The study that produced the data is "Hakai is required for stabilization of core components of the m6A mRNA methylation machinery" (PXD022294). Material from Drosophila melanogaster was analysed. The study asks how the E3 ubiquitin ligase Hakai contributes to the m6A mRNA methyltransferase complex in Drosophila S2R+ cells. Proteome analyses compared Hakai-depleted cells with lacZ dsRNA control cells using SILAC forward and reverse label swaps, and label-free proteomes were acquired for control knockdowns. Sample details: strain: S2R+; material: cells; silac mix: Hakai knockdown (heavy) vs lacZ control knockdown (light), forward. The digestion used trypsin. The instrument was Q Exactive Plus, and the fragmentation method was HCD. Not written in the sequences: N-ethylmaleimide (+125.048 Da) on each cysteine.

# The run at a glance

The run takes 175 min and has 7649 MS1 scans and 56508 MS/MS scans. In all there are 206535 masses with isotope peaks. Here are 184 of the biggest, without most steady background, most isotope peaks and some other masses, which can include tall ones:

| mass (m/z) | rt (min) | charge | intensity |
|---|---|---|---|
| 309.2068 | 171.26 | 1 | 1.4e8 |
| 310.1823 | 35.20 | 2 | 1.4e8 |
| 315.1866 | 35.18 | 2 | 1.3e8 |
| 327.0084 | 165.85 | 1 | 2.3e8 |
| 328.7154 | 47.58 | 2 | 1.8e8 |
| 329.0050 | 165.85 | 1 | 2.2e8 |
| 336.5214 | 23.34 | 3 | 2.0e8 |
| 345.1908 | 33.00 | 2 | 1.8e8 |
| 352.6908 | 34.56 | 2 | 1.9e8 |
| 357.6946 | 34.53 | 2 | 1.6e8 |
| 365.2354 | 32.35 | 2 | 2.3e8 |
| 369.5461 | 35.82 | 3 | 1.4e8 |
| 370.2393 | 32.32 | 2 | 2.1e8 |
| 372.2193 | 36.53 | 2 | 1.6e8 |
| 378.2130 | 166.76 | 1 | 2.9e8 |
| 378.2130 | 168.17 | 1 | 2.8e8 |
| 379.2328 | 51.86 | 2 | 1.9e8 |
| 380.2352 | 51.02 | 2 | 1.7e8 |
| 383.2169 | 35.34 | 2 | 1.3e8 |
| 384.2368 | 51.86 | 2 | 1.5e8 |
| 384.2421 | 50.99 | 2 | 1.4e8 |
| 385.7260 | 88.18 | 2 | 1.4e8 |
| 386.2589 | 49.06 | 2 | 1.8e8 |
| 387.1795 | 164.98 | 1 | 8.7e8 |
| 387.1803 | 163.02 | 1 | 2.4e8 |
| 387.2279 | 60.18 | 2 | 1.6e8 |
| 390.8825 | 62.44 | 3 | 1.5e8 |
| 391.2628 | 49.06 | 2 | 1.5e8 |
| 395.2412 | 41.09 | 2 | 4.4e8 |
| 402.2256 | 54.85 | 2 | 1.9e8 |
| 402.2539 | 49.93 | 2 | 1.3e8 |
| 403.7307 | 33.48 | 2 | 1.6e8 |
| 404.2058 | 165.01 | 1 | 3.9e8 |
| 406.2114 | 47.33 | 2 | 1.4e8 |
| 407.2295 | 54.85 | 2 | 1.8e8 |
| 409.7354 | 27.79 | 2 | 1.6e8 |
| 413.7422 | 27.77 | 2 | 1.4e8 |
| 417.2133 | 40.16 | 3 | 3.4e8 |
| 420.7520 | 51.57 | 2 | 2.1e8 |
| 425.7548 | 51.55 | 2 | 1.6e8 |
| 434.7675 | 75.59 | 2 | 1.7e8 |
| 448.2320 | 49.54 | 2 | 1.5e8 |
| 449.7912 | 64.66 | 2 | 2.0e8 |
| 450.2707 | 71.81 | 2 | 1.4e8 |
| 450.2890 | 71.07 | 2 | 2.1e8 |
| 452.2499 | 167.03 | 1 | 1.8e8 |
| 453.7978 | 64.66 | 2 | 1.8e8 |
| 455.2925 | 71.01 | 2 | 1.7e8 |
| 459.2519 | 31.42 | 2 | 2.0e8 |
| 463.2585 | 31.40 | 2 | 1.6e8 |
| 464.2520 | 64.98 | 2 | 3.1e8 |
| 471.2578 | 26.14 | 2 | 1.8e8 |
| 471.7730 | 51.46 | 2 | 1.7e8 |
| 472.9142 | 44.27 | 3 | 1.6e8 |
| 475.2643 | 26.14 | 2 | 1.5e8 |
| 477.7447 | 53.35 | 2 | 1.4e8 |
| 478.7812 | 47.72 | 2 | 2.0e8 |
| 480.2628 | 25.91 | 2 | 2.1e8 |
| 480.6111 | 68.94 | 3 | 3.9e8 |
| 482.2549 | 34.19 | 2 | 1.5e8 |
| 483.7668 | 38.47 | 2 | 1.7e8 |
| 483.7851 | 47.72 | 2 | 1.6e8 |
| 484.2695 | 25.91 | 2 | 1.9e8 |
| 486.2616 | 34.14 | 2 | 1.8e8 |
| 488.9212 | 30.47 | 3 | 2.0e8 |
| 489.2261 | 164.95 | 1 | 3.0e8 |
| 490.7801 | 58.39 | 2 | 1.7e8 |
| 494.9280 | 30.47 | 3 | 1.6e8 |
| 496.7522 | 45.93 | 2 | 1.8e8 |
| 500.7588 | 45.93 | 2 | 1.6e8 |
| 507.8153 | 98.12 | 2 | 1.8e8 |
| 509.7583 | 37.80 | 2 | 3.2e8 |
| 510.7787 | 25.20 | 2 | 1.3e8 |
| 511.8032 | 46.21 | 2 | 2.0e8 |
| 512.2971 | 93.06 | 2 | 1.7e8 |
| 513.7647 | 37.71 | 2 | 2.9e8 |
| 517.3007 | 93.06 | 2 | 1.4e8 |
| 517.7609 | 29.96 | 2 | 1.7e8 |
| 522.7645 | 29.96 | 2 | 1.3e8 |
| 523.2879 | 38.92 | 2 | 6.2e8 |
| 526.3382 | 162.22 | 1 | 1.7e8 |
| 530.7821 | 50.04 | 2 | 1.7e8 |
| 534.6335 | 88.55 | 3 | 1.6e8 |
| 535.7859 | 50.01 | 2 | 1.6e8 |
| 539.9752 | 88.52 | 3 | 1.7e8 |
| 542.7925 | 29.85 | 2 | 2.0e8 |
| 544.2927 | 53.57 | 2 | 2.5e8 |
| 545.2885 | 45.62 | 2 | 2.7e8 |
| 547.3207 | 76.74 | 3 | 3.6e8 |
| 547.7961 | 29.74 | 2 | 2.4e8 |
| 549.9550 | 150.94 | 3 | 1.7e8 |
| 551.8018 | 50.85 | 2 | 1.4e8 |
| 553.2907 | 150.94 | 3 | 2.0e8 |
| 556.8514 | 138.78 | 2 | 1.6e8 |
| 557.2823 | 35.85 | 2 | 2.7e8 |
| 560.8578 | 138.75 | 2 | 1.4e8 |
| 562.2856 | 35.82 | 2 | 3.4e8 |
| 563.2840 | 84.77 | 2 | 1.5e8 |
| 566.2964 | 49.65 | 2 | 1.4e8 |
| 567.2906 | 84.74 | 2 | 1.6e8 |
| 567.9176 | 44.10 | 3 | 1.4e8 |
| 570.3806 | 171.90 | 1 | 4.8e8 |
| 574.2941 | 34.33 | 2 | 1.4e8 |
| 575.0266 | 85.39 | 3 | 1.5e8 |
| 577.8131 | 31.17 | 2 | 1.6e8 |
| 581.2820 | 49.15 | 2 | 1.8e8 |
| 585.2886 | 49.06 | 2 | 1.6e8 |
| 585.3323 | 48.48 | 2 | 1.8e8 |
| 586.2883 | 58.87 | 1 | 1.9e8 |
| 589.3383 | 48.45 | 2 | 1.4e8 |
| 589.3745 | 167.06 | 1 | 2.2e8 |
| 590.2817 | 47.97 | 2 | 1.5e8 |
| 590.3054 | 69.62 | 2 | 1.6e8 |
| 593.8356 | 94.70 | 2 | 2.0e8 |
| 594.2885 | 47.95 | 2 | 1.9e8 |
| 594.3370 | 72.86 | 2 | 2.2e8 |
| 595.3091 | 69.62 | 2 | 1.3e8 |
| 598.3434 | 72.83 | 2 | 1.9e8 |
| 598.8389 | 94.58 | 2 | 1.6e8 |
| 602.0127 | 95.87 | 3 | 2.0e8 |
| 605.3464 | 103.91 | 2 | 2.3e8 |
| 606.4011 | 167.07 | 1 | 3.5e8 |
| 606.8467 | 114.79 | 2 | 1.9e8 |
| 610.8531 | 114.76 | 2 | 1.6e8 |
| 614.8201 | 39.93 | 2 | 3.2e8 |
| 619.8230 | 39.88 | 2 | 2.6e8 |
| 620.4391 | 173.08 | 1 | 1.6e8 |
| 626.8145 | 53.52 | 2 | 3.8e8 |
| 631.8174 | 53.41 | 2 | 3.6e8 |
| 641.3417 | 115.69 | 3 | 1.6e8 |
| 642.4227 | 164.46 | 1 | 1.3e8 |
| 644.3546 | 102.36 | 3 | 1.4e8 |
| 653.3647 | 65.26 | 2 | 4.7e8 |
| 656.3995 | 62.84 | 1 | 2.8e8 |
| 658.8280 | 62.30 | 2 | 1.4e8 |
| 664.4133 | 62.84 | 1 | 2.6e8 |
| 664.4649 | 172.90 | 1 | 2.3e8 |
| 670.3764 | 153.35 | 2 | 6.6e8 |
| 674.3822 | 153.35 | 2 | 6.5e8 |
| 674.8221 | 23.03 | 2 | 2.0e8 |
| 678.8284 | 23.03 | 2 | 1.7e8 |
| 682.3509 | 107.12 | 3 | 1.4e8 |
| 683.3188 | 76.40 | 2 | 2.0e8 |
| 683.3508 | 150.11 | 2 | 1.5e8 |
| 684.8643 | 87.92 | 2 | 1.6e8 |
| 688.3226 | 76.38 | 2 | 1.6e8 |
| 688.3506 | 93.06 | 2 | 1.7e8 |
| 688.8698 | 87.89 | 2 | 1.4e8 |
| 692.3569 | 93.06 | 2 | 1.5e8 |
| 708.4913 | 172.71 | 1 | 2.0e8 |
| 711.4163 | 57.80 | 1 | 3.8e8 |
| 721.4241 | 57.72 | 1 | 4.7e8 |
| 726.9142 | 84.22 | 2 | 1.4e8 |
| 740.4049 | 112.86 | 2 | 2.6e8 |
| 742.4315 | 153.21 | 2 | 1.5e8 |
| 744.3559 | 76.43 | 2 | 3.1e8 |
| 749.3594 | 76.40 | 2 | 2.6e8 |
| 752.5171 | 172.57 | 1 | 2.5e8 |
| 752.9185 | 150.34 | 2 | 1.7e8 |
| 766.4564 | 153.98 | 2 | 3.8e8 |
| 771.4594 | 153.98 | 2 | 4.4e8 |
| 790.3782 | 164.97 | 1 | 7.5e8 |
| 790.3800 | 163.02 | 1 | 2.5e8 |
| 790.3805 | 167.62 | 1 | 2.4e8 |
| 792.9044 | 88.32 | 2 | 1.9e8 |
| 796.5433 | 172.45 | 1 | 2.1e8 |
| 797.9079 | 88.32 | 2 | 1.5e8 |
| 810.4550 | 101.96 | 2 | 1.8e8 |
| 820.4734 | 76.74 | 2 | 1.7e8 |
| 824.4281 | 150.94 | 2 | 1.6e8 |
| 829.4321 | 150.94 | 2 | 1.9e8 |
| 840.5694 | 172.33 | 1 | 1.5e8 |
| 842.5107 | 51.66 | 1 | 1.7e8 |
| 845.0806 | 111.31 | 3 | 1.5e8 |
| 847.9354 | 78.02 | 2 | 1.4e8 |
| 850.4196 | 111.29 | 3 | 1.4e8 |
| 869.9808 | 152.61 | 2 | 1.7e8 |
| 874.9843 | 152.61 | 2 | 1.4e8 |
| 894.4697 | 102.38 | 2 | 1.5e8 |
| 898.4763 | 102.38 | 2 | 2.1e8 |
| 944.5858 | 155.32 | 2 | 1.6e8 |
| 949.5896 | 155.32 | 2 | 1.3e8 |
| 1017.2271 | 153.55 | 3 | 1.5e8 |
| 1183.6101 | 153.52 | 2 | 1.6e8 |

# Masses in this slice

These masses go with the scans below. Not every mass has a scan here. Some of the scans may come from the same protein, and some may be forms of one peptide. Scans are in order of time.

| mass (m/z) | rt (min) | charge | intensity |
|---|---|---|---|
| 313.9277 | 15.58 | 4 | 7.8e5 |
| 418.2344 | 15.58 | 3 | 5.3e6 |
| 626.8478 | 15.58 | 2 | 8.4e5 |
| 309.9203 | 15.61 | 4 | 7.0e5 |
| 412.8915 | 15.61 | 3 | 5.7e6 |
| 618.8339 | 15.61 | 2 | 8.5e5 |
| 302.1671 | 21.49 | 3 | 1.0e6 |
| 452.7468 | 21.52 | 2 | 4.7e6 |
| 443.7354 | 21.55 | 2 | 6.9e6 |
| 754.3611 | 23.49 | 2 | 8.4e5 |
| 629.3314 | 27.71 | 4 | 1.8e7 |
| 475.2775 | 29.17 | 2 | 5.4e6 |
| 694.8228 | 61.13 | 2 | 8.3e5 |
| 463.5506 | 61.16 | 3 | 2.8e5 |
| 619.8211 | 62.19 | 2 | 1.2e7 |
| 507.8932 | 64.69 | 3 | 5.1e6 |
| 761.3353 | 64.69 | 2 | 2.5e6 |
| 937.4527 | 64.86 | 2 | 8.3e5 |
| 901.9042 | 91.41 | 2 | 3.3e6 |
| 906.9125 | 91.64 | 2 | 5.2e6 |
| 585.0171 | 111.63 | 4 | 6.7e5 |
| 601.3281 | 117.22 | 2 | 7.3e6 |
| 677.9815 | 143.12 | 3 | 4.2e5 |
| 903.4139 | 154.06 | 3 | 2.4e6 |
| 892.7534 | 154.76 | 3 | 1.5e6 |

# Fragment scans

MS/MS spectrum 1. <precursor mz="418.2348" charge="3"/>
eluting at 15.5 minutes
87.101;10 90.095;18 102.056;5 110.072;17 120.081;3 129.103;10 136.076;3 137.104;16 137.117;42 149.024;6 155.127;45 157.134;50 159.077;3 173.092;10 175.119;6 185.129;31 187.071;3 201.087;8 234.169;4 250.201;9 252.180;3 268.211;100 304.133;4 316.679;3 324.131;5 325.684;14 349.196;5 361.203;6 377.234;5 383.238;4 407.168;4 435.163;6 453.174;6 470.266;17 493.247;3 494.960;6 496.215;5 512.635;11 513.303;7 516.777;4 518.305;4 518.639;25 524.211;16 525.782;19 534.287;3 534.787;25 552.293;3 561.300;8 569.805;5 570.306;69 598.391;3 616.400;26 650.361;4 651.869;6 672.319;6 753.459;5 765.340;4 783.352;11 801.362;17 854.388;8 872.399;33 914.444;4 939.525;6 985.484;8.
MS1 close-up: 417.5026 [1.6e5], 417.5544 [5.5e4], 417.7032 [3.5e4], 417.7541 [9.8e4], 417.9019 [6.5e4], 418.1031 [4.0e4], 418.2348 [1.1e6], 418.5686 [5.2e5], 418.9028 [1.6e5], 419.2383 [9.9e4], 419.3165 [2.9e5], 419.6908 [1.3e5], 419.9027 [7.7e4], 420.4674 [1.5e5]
Labelled peaks:
102.056  immonium E
110.072  immonium H
137.117  y1-H2O
155.127  y1
157.134  a2
159.077  int EG-CO
173.092  int AE-CO
185.129  b2
187.071  int EG
201.087  int AE
234.169  int PK(+8)
250.201  y2-H2O
268.211  y2
324.131  int GEH
349.196  int PK(+8)D
377.234  y6^2
383.238  y3
453.174  int EGEH
470.266  y8^2
493.247  b9^2
525.782  y9-H2O^2
534.787  y9^2
561.300  y10-H2O^2
570.306  y10^2
598.391  y5-H2O
616.400  y5
753.459  y6
939.525  y8
985.484  b9
Top candidate: IAEGEHPK(+8)DIK(+8), probability 0.99

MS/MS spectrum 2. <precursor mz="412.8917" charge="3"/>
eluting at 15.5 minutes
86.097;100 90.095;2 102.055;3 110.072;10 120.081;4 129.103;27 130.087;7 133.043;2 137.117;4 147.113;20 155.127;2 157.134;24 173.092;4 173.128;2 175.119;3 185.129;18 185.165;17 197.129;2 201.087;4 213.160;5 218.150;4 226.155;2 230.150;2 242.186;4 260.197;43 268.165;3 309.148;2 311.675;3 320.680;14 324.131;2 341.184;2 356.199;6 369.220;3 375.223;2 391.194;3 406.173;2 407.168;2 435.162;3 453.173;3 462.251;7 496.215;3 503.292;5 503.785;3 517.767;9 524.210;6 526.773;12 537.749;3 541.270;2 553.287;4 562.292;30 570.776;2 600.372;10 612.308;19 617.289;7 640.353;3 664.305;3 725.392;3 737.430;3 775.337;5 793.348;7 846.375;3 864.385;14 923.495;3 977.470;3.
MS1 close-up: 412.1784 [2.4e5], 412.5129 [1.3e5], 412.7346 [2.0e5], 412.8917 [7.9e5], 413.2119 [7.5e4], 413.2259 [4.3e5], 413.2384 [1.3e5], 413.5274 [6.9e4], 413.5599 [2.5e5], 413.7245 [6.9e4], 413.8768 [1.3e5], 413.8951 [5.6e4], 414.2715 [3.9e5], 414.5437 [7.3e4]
Compared with scan 1, the neutral mass is about 16.03 Da lighter. The peaks in common include that scan's b2. Moved by the same mass, divided by the ion's charge: that scan's y5 to 600.372, y6 to 737.430, y6^2 to 369.220, y8 to 923.495, y8^2 to 462.251.
Labelled peaks:
86.097  immonium L/I
102.055  immonium E
110.072  immonium H
129.103  y1-H2O
130.087  y1-NH3
147.113  y1
157.134  a2
173.092  int AE-CO
185.129  b2
201.087  int AE
226.155  int PK
242.186  y2-H2O
260.197  y2
324.131  int GEH
341.184  int PKD
369.220  y6^2
375.223  y3
453.173  int EGEH
462.251  y8^2
517.767  y9-H2O^2
526.773  y9^2
553.287  y10-H2O^2
562.292  y10^2
600.372  y5
737.430  y6
923.495  y8
977.470  b9
Top candidate: IAEGEHPKDIK, probability 0.99

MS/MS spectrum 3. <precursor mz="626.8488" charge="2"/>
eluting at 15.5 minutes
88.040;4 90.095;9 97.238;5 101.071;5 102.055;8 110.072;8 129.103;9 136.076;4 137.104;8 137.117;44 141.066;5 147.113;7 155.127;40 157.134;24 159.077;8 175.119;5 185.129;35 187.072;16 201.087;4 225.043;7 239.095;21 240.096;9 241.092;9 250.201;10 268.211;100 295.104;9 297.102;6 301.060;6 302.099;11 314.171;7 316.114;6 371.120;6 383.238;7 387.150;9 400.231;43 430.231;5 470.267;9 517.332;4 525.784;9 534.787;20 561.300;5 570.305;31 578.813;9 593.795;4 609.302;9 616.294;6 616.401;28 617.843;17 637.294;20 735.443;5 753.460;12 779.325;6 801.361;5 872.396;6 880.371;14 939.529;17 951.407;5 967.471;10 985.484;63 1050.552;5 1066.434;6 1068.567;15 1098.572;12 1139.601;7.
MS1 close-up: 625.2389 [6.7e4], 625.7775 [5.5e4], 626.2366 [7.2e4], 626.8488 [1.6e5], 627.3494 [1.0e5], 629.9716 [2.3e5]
The same neutral mass as scan 1, at another charge and at about the same time. The peaks in common include that scan's y2, y3, y5, y6, y8, y8^2, y9^2 and y10^2.
Labelled peaks:
88.040  immonium D
102.055  immonium E
110.072  immonium H
137.117  y1-H2O
155.127  y1
157.134  a2
159.077  int EG-CO
185.129  b2
187.072  int EG
201.087  int AE
250.201  y2-H2O
268.211  y2
314.171  b3
316.114  int EGE
383.238  y3
387.150  int AEGE
470.267  y8^2
525.784  y9-H2O^2
534.787  y9^2
561.300  y10-H2O^2
570.305  y10^2
609.302  a6
616.401  y5
617.843  precursor-H2O^2
637.294  b6
735.443  y6-H2O
753.460  y6
939.529  y8
967.471  b9-H2O
985.484  b9
1050.552  y9-H2O
1068.567  y9
1098.572  b10
1139.601  y10
Top candidate: IAEGEHPK(+8)DIK(+8), probability 0.99

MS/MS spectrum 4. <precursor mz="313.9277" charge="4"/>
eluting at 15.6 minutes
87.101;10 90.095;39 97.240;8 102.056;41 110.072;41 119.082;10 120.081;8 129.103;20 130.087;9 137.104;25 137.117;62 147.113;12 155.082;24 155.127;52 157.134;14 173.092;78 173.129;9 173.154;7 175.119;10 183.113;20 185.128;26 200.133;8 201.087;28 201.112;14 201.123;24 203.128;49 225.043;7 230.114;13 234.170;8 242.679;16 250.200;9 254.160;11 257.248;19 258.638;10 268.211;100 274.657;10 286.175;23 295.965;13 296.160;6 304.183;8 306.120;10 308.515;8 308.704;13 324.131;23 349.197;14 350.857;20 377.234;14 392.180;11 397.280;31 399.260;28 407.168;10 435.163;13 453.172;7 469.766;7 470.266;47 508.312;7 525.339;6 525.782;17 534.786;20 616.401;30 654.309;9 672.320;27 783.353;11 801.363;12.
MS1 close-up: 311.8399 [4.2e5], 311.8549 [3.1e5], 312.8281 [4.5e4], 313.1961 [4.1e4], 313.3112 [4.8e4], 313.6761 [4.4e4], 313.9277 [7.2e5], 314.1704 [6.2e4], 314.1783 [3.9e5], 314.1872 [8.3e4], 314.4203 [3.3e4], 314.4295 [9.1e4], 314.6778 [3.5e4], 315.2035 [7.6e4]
Same neutral mass as scan 1, at another charge and at about the same time. The peaks in common include that scan's b2, y1, y2, y5, y6^2, y8^2 and y9^2.
Labelled peaks:
102.056  immonium E
110.072  immonium H
137.117  y1-H2O
155.127  y1
157.134  a2
185.128  b2
250.200  y2-H2O
268.211  y2
286.175  a3
296.160  b3-H2O
306.120  int GEH-H2O
308.704  y5^2
324.131  int GEH
349.197  int PK(+8)D
377.234  y6^2
453.172  int EGEH
470.266  y8^2
525.782  y9-H2O^2
534.786  y9^2
616.401  y5
Top candidate: IAEGEHPK(+8)DIK(+8), probability 0.99

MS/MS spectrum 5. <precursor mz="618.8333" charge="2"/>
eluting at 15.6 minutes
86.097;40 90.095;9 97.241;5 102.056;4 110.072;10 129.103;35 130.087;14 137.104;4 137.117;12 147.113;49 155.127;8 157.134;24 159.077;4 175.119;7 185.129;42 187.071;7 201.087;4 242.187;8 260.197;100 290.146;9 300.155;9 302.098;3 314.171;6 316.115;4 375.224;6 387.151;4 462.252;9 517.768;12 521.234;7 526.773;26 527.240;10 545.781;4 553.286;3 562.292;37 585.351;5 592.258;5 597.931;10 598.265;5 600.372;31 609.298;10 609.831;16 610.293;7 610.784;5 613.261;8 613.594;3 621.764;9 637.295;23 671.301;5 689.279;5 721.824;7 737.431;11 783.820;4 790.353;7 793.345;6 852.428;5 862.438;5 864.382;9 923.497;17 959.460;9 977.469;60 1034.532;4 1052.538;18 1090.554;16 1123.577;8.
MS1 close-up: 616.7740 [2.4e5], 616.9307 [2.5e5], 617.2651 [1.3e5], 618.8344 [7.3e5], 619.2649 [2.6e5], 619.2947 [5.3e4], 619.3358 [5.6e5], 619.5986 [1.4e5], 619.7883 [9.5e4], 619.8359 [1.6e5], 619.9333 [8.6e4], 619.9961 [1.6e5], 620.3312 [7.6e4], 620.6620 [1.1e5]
Same neutral mass as scan 2, at another charge and at about the same time. Shared peaks include that scan's y2, y3, y5, y6, y8, y8^2, y9^2 and y10^2.
Labelled peaks:
86.097  immonium L/I
102.056  immonium E
110.072  immonium H
129.103  y1-H2O
130.087  y1-NH3
147.113  y1
157.134  a2
159.077  int EG-CO
185.129  b2
187.071  int EG
201.087  int AE
242.187  y2-H2O
260.197  y2
314.171  b3
316.115  int EGE
375.224  y3
387.151  int AEGE
462.252  y8^2
517.768  y9-H2O^2
526.773  y9^2
545.781  b10^2
553.286  y10-H2O^2
562.292  y10^2
600.372  y5
609.298  a6
609.831  precursor-H2O^2
637.295  b6
737.431  y6
862.438  b8
923.497  y8
959.460  b9-H2O
977.469  b9
1034.532  y9-H2O
1052.538  y9
1090.554  b10
1123.577  y10
Top candidate: IAEGEHPKDIK, probability 0.99

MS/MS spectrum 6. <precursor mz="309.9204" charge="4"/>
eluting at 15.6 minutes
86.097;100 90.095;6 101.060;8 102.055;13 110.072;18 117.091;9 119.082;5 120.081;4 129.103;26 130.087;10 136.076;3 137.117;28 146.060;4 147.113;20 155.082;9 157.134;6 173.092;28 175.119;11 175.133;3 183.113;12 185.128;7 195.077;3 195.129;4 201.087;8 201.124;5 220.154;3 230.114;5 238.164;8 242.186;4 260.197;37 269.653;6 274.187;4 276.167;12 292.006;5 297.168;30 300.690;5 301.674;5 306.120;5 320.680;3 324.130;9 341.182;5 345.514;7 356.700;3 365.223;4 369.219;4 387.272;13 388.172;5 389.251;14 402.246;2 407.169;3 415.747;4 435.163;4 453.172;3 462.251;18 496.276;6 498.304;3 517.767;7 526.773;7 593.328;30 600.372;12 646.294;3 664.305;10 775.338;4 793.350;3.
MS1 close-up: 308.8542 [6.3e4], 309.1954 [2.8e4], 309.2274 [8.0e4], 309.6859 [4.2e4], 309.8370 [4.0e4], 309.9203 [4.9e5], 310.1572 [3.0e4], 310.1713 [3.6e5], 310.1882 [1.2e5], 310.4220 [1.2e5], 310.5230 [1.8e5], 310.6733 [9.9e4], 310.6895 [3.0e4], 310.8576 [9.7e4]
Same neutral mass as scan 5, at another charge and at about the same time. Shared peaks include scan 5's b2, y1, y2, y5, y8^2 and y9^2.
Labelled peaks:
86.097  immonium L/I
102.055  immonium E
110.072  immonium H
129.103  y1-H2O
130.087  y1-NH3
147.113  y1
157.134  a2
185.128  b2
242.186  y2-H2O
260.197  y2
300.690  y5^2
306.120  int GEH-H2O
324.130  int GEH
341.182  int PKD
369.219  y6^2
453.172  int EGEH
462.251  y8^2
517.767  y9-H2O^2
526.773  y9^2
600.372  y5
Top candidate: IAEGEHPKDIK, probability 0.99

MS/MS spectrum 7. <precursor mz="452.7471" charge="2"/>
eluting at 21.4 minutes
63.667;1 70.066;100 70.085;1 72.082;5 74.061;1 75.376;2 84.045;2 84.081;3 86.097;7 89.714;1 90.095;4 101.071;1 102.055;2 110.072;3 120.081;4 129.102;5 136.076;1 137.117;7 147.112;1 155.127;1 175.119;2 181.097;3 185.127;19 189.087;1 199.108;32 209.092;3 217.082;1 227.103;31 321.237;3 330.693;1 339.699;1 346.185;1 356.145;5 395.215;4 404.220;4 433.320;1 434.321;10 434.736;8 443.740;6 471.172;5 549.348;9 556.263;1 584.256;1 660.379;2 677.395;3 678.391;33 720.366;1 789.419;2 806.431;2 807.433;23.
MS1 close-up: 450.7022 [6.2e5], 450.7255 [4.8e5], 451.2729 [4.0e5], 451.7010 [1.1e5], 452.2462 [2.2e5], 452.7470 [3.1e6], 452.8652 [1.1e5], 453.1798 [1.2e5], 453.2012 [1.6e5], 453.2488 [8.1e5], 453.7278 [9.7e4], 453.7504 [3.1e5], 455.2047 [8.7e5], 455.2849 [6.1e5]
Labelled peaks:
70.066  immonium P
84.045  immonium E-H2O
86.097  immonium L/I
102.055  immonium E
137.117  y1-H2O
155.127  y1
199.108  a2
209.092  b2-H2O
227.103  b2
321.237  y2
330.693  y5-H2O^2
339.699  y5^2
356.145  b3
395.215  y6-H2O^2
404.220  y6^2
434.321  y3
443.740  precursor-H2O^2
471.172  b4
549.348  y4
556.263  a5
584.256  b5
660.379  y5-H2O
678.391  y5
789.419  y6-H2O
807.433  y6
Top candidate: PEEDLR(+10)K(+8), probability 0.75

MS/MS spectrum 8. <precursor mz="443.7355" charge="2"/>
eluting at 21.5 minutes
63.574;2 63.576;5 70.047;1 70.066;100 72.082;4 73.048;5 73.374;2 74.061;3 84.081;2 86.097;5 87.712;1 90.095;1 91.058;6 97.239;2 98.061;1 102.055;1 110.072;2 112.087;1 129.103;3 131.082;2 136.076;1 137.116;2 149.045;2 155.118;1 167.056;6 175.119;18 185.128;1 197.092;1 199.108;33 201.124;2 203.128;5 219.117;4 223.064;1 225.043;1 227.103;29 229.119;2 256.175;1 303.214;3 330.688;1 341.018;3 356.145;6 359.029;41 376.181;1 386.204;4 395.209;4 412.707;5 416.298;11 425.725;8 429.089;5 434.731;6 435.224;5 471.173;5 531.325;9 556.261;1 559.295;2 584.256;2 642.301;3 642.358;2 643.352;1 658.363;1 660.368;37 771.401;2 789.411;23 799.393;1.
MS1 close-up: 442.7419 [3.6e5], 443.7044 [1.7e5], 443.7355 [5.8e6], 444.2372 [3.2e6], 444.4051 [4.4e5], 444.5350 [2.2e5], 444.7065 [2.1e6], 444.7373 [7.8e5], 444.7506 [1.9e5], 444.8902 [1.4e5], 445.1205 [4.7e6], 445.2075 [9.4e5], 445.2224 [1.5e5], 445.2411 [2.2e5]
Labelled peaks:
70.066  immonium P
84.081  immonium K-NH3
86.097  immonium L/I
102.055  immonium E
112.087  immonium R-NH3
129.103  y1-H2O
199.108  a2
201.124  int DL-CO
227.103  b2
229.119  int DL
303.214  y2
330.688  y5^2
356.145  b3
386.204  y6-H2O^2
395.209  y6^2
416.298  y3
434.731  precursor-H2O^2
435.224  precursor-NH3^2
471.173  b4
531.325  y4
556.261  a5
584.256  b5
642.358  y5-H2O
660.368  y5
771.401  y6-H2O
789.411  y6
Top candidate: PEEDLRK, probability 0.75

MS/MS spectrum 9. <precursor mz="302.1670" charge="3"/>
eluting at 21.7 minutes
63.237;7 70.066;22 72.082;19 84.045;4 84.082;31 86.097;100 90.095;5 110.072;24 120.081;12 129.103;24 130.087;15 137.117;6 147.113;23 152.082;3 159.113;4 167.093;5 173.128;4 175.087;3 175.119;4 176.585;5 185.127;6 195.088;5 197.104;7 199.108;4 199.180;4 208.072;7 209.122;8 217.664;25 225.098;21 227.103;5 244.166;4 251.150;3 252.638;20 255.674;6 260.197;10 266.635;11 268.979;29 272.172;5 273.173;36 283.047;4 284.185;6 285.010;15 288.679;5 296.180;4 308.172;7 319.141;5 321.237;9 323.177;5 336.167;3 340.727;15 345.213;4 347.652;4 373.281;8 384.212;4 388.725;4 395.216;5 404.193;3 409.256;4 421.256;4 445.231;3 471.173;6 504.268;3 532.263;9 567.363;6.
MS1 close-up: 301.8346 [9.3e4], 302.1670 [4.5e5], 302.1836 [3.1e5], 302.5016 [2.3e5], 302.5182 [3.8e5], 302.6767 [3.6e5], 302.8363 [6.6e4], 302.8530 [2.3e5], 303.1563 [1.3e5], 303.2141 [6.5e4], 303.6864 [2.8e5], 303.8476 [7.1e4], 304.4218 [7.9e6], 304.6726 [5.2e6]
Labelled peaks: none made
Top candidate: unidentified

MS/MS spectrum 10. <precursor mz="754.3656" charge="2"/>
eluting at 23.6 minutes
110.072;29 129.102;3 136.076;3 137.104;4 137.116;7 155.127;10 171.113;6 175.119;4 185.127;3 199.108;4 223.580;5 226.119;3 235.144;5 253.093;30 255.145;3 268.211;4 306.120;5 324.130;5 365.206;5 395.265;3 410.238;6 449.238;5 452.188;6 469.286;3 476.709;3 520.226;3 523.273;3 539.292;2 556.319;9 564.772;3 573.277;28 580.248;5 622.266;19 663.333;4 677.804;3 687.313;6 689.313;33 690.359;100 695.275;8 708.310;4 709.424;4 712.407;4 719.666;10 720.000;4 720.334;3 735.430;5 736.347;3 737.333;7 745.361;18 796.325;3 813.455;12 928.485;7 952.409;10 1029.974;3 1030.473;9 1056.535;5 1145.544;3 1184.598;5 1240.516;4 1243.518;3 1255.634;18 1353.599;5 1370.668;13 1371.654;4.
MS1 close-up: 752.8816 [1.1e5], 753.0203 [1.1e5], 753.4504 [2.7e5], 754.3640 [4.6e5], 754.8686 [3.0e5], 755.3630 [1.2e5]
Labelled peaks:
110.072  immonium H
137.116  y1-H2O
155.127  y1
253.093  b2
268.211  y2
306.120  b3-H2O
324.130  b3
452.188  b4
469.286  y4
476.709  b9^2
520.226  b10^2
539.292  y5-NH3
556.319  y5
580.248  b5
695.275  b6
712.407  y7
745.361  precursor-H2O^2
796.325  b7
813.455  y8
928.485  y9
952.409  b9
1056.535  y10
1184.598  y11
1240.516  b12
1255.634  y12
1353.599  b13
1370.668  y13
Top candidate: HDAQQDTGVSSNLK(+8), probability 0.99

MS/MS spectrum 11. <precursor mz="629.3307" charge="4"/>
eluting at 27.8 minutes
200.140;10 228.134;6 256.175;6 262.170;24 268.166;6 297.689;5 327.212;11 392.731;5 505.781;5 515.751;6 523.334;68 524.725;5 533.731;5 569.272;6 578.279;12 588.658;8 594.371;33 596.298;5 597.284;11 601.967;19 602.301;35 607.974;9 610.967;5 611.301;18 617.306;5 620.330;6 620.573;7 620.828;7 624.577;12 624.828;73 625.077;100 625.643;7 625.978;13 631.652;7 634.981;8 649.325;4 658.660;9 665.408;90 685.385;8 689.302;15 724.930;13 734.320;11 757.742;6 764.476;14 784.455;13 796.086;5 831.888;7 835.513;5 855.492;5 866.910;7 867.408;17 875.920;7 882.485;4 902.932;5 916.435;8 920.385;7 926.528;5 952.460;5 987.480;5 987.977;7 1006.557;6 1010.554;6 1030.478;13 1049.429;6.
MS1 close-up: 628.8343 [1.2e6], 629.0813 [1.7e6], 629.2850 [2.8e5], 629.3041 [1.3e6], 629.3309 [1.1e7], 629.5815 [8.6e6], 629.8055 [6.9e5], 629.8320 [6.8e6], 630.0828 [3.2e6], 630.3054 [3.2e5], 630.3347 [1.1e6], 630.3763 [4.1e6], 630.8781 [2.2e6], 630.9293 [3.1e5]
Labelled peaks: none made
Top candidate: none found

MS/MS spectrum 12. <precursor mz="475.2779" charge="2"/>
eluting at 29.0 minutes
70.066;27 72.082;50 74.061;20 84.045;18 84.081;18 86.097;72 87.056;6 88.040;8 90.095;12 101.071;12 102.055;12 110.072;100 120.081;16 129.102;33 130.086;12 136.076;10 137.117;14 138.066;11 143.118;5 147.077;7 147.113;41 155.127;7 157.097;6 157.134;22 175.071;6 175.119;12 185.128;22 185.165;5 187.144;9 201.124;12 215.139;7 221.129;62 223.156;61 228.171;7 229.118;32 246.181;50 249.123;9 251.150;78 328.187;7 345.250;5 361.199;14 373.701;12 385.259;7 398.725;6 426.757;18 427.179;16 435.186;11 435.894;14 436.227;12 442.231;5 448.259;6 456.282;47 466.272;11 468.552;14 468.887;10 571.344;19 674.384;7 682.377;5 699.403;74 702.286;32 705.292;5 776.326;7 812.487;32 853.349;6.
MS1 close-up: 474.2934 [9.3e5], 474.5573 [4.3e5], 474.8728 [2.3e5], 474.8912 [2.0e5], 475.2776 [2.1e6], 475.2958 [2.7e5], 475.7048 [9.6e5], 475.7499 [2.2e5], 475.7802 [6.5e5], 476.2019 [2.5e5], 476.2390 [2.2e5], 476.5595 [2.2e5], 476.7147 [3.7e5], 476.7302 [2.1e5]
Labelled peaks:
72.082  immonium V
84.045  immonium Q-NH3
86.097  immonium L/I
101.071  immonium Q
110.072  immonium H
185.128  y1
201.124  int LS
223.156  a2
251.150  b2
361.199  b3-H2O
466.272  precursor-H2O^2
571.344  y5
682.377  y6-NH3
699.403  y6
812.487  y7
Top candidate: HLQSVLSR(+10), probability 0.98

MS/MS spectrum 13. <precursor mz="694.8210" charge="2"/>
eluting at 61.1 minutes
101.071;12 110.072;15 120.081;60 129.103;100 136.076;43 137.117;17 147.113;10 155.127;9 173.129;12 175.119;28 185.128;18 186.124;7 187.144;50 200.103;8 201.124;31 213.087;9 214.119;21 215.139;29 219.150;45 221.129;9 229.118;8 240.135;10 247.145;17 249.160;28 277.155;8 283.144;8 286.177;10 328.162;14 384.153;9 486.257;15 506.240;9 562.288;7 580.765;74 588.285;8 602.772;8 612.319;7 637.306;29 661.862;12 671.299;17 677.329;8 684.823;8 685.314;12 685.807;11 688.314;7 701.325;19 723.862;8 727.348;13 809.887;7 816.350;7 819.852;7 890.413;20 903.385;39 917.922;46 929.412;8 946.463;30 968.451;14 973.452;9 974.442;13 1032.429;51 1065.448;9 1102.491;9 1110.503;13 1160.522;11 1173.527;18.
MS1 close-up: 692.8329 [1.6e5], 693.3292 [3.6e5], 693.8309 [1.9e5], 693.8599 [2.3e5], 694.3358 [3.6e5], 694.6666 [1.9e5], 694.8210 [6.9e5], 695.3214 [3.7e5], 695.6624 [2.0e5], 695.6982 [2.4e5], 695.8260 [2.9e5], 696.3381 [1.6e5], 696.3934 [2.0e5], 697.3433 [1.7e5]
Labelled peaks:
120.081  immonium F
136.076  immonium Y
175.119  y1
201.124  a2
229.118  b2
486.257  b4
580.765  y9^2
637.306  y10^2
688.314  b6
701.325  y5
816.350  y6
903.385  y7
1032.429  y8
1160.522  y9
Top candidate: DIKESDYFTDR, probability 0.99

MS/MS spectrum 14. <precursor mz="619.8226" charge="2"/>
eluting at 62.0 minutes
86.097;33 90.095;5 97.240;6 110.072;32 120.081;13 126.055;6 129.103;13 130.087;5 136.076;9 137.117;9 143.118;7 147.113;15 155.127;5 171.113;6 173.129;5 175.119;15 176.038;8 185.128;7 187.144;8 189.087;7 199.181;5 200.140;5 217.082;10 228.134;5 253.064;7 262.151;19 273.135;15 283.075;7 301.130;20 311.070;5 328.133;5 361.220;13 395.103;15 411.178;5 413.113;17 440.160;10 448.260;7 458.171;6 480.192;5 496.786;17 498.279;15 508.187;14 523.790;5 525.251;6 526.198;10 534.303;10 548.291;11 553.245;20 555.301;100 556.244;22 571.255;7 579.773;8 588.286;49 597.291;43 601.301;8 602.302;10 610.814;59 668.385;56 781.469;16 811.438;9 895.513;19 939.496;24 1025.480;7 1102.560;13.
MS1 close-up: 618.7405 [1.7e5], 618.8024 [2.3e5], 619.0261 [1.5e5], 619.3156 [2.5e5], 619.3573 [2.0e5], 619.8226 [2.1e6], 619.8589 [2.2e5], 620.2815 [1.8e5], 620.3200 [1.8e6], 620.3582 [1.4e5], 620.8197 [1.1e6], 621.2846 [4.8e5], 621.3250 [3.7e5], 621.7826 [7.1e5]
Labelled peaks: none made
Top candidate: unidentified

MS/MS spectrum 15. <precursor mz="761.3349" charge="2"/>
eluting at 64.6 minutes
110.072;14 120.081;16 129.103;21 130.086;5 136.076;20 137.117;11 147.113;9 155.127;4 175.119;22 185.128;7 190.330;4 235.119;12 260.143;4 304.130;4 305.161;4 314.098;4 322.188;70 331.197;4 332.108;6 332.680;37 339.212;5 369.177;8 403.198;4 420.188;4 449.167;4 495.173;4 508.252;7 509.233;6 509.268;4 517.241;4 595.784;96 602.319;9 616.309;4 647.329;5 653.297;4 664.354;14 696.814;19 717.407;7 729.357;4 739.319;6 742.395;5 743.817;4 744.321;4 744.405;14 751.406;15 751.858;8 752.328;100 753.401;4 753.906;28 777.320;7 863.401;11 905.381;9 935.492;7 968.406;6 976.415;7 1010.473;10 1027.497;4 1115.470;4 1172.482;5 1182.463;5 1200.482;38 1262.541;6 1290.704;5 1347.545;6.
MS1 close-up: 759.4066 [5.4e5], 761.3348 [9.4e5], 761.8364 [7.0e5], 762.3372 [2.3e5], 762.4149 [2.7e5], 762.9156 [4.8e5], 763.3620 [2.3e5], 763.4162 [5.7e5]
Labelled peaks:
120.081  immonium F
136.076  immonium Y
175.119  y1
305.161  y2-NH3
314.098  b3-H2O
322.188  y2
332.108  b3
495.173  b4
508.252  y4
595.784  y9^2
647.329  y5-NH3
653.297  y10^2
664.354  y5
696.814  y11^2
752.328  precursor-H2O^2
863.401  y7-NH3
1010.473  y8-NH3
1027.497  y8
1172.482  a10
1182.463  b10-H2O
1200.482  b10
1347.545  b11
Top candidate: ESDYFTDRGEFR, probability 0.99

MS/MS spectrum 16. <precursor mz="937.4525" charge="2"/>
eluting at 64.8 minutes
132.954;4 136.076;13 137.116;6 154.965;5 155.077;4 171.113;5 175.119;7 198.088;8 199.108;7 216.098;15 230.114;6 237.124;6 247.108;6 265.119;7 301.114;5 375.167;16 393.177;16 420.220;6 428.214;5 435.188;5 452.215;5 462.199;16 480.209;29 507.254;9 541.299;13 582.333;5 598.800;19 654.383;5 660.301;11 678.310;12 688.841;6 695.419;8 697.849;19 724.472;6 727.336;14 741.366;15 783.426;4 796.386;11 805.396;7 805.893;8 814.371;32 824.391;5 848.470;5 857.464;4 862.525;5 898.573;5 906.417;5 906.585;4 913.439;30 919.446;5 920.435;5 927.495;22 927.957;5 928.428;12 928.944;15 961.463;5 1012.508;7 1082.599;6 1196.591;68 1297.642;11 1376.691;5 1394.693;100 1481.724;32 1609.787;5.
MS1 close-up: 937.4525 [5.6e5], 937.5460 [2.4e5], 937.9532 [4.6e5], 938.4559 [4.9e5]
Labelled peaks:
136.076  immonium Y
171.113  int PT-CO
175.119  y1
198.088  int QS-H2O
199.108  int PT
216.098  int QS
230.114  int TQ
237.124  a2
247.108  b2-H2O
265.119  b2
375.167  b3-H2O
393.177  b3
420.220  y4
452.215  a4
462.199  b4-H2O
480.209  b4
507.254  y5
598.800  y12^2
660.301  b6-H2O
678.310  b6
688.841  y14-H2O^2
697.849  y14^2
727.336  y7
741.366  y15^2
796.386  y16-H2O^2
805.396  y16^2
805.893  y16^2+i
814.371  y8
913.439  y9
928.944  precursor-NH3^2
961.463  b9
1012.508  y10
1196.591  y12
1297.642  y13
1376.691  y14-H2O
1394.693  y14
1481.724  y15
1609.787  y16
Top candidate: YTQSPTPSVVSGYSSASR, probability 0.99

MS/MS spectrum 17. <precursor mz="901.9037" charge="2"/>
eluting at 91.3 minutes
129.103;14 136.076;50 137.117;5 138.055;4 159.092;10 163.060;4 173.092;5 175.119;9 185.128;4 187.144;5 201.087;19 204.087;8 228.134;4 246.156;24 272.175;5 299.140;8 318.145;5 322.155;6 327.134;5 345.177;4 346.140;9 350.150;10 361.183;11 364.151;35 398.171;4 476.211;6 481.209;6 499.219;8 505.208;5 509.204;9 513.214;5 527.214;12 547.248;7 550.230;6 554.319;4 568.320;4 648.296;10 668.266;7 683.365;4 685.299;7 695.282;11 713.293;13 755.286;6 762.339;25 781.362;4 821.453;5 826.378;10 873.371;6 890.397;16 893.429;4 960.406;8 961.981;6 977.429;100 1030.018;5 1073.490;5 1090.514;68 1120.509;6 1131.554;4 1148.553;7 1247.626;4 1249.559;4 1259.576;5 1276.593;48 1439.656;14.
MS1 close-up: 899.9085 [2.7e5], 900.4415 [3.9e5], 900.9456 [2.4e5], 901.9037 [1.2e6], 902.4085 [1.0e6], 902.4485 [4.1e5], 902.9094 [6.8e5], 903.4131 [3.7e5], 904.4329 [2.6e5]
Labelled peaks:
136.076  immonium Y
159.092  immonium W
173.092  a2
175.119  y1
201.087  b2
246.156  y2
299.140  int YY-CO
322.155  int YW-CO
327.134  int YY
346.140  b3-H2O
350.150  int YW
361.183  y3
364.151  b3
398.171  int AYY
476.211  y4
499.219  a4
509.204  b4-H2O
513.214  int YYW
527.214  b4
547.248  y5
648.296  y6
685.299  a5
695.282  b5-H2O
713.293  b5
762.339  y7
826.378  b6
873.371  y8-NH3
890.397  y8
960.406  y9-NH3
977.429  y9
1073.490  y10-NH3
1090.514  y10
1259.576  y11-NH3
1276.593  y11
1439.656  y12
Top candidate: EAYYWLSQNTADDAR, probability 0.99

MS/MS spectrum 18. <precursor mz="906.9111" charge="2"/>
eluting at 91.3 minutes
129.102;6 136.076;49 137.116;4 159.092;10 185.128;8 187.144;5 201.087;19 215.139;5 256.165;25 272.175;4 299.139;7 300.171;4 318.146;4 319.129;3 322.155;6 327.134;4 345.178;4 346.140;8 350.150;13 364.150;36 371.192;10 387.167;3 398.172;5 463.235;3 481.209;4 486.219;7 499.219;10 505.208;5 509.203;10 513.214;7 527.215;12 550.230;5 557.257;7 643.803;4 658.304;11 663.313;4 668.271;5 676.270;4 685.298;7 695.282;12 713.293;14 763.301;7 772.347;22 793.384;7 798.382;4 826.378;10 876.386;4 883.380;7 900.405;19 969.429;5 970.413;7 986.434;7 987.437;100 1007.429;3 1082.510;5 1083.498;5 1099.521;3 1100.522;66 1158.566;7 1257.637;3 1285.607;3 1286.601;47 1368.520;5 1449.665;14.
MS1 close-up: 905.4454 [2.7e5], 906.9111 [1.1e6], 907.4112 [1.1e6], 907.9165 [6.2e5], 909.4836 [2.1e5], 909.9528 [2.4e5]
Compared with scan 17, this peptide measures about 10.01 Da heavier. Shared peaks include scan 17's b2, b3, b4, b5 and b6. Shifted by that mass: that scan's y1 to 185.128, y2 to 256.165, y3 to 371.192, y4 to 486.219, y5 to 557.257.
Labelled peaks:
136.076  immonium Y
159.092  immonium W
185.128  y1
201.087  b2
256.165  y2
272.175  int WL-CO
299.139  int YY-CO
300.171  int WL
322.155  int YW-CO
327.134  int YY
346.140  b3-H2O
350.150  int YW
364.150  b3
371.192  y3
398.172  int AYY
463.235  int YWL
486.219  y4
499.219  a4
509.203  b4-H2O
513.214  int YYW
527.215  b4
557.257  y5
643.803  y11^2
658.304  y6
685.298  a5
695.282  b5-H2O
713.293  b5
772.347  y7
798.382  a6
826.378  b6
883.380  y8-NH3
900.405  y8
969.429  y9-H2O
970.413  y9-NH3
987.437  y9
1082.510  y10-H2O
1083.498  y10-NH3
1100.522  y10
1286.601  y11
1449.665  y12
Top candidate: EAYYWLSQNTADDAR(+10), probability 0.99

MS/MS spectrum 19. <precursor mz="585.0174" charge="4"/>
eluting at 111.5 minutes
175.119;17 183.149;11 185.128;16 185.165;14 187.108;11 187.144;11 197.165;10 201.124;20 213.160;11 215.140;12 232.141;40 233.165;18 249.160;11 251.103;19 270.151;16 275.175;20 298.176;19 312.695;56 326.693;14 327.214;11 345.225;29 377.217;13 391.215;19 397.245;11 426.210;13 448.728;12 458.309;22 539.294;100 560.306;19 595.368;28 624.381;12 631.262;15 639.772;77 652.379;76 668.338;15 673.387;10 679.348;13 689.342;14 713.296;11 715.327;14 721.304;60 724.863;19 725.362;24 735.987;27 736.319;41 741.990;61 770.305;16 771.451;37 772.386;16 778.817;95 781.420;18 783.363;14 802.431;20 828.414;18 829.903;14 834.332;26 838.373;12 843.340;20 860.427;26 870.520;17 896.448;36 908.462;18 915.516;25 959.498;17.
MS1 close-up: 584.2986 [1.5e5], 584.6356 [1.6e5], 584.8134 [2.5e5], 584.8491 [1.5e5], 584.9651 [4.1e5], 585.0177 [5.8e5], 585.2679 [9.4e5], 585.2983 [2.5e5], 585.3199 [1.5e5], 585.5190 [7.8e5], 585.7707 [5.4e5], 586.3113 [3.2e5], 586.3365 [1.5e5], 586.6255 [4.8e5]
Labelled peaks: none made
Top candidate: unassigned

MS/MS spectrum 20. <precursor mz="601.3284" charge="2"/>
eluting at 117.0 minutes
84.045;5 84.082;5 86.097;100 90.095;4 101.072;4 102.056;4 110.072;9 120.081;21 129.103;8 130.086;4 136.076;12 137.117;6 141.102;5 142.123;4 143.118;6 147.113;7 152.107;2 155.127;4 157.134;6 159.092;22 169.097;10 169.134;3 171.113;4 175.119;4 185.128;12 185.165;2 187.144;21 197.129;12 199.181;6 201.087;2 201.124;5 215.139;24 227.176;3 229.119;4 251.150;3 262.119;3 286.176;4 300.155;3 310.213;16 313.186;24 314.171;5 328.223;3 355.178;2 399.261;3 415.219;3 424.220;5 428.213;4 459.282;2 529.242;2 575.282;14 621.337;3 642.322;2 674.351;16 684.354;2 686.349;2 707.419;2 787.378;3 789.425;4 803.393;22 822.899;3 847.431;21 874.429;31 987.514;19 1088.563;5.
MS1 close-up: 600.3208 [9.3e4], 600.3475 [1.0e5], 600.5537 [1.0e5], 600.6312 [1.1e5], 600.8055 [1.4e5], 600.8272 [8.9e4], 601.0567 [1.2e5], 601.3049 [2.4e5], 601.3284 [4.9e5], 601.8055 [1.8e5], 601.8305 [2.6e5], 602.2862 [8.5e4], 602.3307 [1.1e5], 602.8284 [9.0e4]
Labelled peaks: none made
Top candidate: no reliable match

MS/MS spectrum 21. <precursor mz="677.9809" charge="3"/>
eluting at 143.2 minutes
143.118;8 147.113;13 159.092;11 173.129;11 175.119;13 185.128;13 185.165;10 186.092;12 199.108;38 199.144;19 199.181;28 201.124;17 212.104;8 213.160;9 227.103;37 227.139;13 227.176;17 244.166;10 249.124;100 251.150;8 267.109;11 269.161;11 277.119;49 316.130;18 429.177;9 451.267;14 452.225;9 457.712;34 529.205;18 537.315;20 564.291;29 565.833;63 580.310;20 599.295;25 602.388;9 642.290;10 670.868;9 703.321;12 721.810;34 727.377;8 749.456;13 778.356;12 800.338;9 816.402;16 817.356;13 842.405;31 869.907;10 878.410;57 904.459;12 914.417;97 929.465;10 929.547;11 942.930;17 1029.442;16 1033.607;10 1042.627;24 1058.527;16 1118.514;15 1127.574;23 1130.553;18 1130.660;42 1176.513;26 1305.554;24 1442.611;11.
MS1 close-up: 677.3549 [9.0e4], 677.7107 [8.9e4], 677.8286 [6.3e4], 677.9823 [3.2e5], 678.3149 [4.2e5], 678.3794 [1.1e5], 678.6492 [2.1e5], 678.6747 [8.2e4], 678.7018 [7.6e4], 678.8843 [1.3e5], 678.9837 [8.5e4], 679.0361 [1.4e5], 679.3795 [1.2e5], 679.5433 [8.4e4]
Labelled peaks:
159.092  immonium W
173.129  int SI-CO
175.119  y1
199.181  int II-CO
201.124  int SI
227.176  int II
249.124  a2
251.150  int IH
267.109  int HE
277.119  b2
316.130  int PW(diox)
451.267  int SIIH
452.225  y3
457.712  y6^2
529.205  int HEFD
599.295  y4
721.810  y10^2
727.377  b6
778.356  y11^2
800.338  y5-NH3
817.356  y5
878.410  y13^2
914.417  y6
942.930  y14^2
1029.442  y7
1118.514  b9
1176.513  y8
1305.554  y9
1442.611  y10
Top candidate: FESIIHEFDPW(diox)FNYR, probability 0.90

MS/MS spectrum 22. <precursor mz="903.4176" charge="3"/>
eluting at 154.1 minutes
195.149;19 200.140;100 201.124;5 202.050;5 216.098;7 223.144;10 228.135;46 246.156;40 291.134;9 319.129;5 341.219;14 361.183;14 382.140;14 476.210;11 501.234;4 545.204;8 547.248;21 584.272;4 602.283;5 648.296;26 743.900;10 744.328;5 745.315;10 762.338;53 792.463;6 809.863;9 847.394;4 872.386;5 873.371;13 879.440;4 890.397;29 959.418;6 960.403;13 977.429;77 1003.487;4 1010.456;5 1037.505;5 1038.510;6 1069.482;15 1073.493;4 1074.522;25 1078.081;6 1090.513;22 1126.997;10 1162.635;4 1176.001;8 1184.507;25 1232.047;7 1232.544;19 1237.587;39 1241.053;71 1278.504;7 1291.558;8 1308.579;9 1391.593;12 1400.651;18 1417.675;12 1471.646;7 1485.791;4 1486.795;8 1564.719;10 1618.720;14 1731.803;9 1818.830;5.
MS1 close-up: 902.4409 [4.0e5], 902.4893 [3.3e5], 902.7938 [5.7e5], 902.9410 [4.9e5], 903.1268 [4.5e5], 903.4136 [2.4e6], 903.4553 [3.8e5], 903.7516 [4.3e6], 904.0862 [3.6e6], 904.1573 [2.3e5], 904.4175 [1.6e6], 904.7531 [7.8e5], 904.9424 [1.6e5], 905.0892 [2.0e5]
Compared with scan 17, the neutral mass is about 905.44 Da heavier. Recurring here: that scan's y3, y4, y5, y6, y7, y8, y9 and y10. Moved by the same mass: scan 17's b5 to 1618.720 (b12 here), b6 to 1731.803 (b13 here).
Labelled peaks:
200.140  a2
201.124  int LS
216.098  int SQ
228.135  b2
246.156  y2
341.219  b3
361.183  y3
382.140  int YW(diox)
476.210  y4
545.204  int YYW(diox)
547.248  y5
648.296  y6
744.328  y7-H2O
745.315  y7-NH3
762.338  y7
809.863  b12^2
872.386  y8-H2O
873.371  y8-NH3
890.397  y8
959.418  y9-H2O
960.403  y9-NH3
977.429  y9
1003.487  b8
1069.482  y17^2
1073.493  y10-NH3
1074.522  b9
1090.513  y10
1126.997  y18^2
1176.001  y19-NH3^2
1184.507  y19^2
1232.047  b20^2
1232.544  y20-NH3^2
1237.587  b10
1241.053  y20^2
1291.558  y11-NH3
1308.579  y11
1400.651  b11
1471.646  y12
1618.720  b12
1731.803  b13
1818.830  b14
Top candidate: NILDDFREAYYW(diox)LSQNTADDAR, probability 0.90

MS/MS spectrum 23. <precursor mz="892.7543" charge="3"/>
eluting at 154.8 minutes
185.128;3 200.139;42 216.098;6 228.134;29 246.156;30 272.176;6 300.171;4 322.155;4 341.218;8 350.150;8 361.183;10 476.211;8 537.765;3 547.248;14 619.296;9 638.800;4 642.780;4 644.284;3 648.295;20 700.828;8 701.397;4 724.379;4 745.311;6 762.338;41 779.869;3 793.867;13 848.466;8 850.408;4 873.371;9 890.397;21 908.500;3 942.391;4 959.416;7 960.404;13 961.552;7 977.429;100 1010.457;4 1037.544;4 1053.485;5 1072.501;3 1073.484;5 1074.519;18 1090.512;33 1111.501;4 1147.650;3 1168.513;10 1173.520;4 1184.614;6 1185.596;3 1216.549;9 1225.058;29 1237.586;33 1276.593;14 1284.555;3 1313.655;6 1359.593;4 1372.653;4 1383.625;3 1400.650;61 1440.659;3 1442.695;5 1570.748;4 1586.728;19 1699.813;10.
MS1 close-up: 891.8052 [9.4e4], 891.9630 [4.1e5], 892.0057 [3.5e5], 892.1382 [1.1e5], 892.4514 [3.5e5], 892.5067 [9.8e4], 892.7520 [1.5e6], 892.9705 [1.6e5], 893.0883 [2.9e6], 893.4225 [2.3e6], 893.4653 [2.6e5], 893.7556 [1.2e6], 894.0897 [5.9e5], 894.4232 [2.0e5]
Relative to scan 22, the neutral mass is about 31.99 Da lighter. Recurring here: scan 22's y3, y4, y5, y6, y7, y8, y9 and y10. Moved by the same mass, divided by the ion's charge: that scan's b12 to 1586.728, b12^2 to 793.867, b13 to 1699.813, y11 to 1276.593, y17^2 to 1053.485.
Labelled peaks:
200.139  a2
216.098  int SQ
228.134  b2
246.156  y2
272.176  int WL-CO
300.171  int WL
322.155  int YW-CO
341.218  b3
350.150  int YW
361.183  y3
476.211  y4
537.765  b9^2
547.248  y5
619.296  b10^2
638.800  y11^2
648.295  y6
700.828  b11^2
745.311  y7-NH3
762.338  y7
793.867  b12^2
850.408  b13^2
873.371  y8-NH3
890.397  y8
959.416  y9-H2O
960.404  y9-NH3
977.429  y9
1053.485  y17^2
1072.501  y10-H2O
1073.484  y10-NH3
1074.519  b9
1090.512  y10
1168.513  y19^2
1216.549  y20-NH3^2
1225.058  y20^2
1237.586  b10
1276.593  y11
1372.653  a11
1383.625  b11-NH3
1400.650  b11
1586.728  b12
1699.813  b13
Top candidate: NILDDFREAYYWLSQNTADDAR, probability 0.99

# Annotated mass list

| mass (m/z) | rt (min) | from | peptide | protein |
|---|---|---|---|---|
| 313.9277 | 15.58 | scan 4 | IAEGEHPK(+8)DIK(+8) | Stt3B |
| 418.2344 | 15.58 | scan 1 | IAEGEHPK(+8)DIK(+8) | Stt3B |
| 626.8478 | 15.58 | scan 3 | IAEGEHPK(+8)DIK(+8) | Stt3B |
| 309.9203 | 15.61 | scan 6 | IAEGEHPKDIK | Stt3B |
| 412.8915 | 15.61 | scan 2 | IAEGEHPKDIK | Stt3B |
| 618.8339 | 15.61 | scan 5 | IAEGEHPKDIK | Stt3B |
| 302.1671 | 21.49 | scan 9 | not assigned | - |
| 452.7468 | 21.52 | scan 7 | PEEDLR(+10)K(+8) (uncertain) | - |
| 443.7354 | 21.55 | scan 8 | PEEDLRK (uncertain) | - |
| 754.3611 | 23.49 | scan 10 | HDAQQDTGVSSNLK(+8) | Stt3B |
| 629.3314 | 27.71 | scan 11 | not assigned | - |
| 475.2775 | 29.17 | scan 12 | HLQSVLSR(+10) | Stt3B |
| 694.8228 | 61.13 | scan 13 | DIKESDYFTDR | Stt3B |
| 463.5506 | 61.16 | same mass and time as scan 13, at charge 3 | DIKESDYFTDR | Stt3B |
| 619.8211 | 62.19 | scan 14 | not assigned | - |
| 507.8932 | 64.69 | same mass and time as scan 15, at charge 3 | ESDYFTDRGEFR | Stt3B |
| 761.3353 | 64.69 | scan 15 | ESDYFTDRGEFR | Stt3B |
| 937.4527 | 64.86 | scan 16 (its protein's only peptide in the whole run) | YTQSPTPSVVSGYSSASR | Unc50 (rests on one peptide) |
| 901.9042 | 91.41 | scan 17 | EAYYWLSQNTADDAR | Stt3B |
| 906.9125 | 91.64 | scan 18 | EAYYWLSQNTADDAR(+10) | Stt3B |
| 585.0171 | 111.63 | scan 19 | not assigned | - |
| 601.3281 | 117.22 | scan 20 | not assigned | - |
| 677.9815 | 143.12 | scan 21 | FESIIHEFDPW(diox)FNYR | Stt3B |
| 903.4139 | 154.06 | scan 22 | NILDDFREAYYW(diox)LSQNTADDAR | Stt3B |
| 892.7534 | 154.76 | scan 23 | NILDDFREAYYWLSQNTADDAR | Stt3B |

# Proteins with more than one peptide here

- Scans 1, 2, 3, 4, 5, 6, 10, 12, 13, 15, 17, 18, 21, 22 and 23: 8 peptides of dolichyl-diphosphooligosaccharide--protein glycotransferase (Stt3B, Q7KN63). These scans cover residues 65-79, 309-316, 497-510, 554-575 and 656-678 of its 797 residues.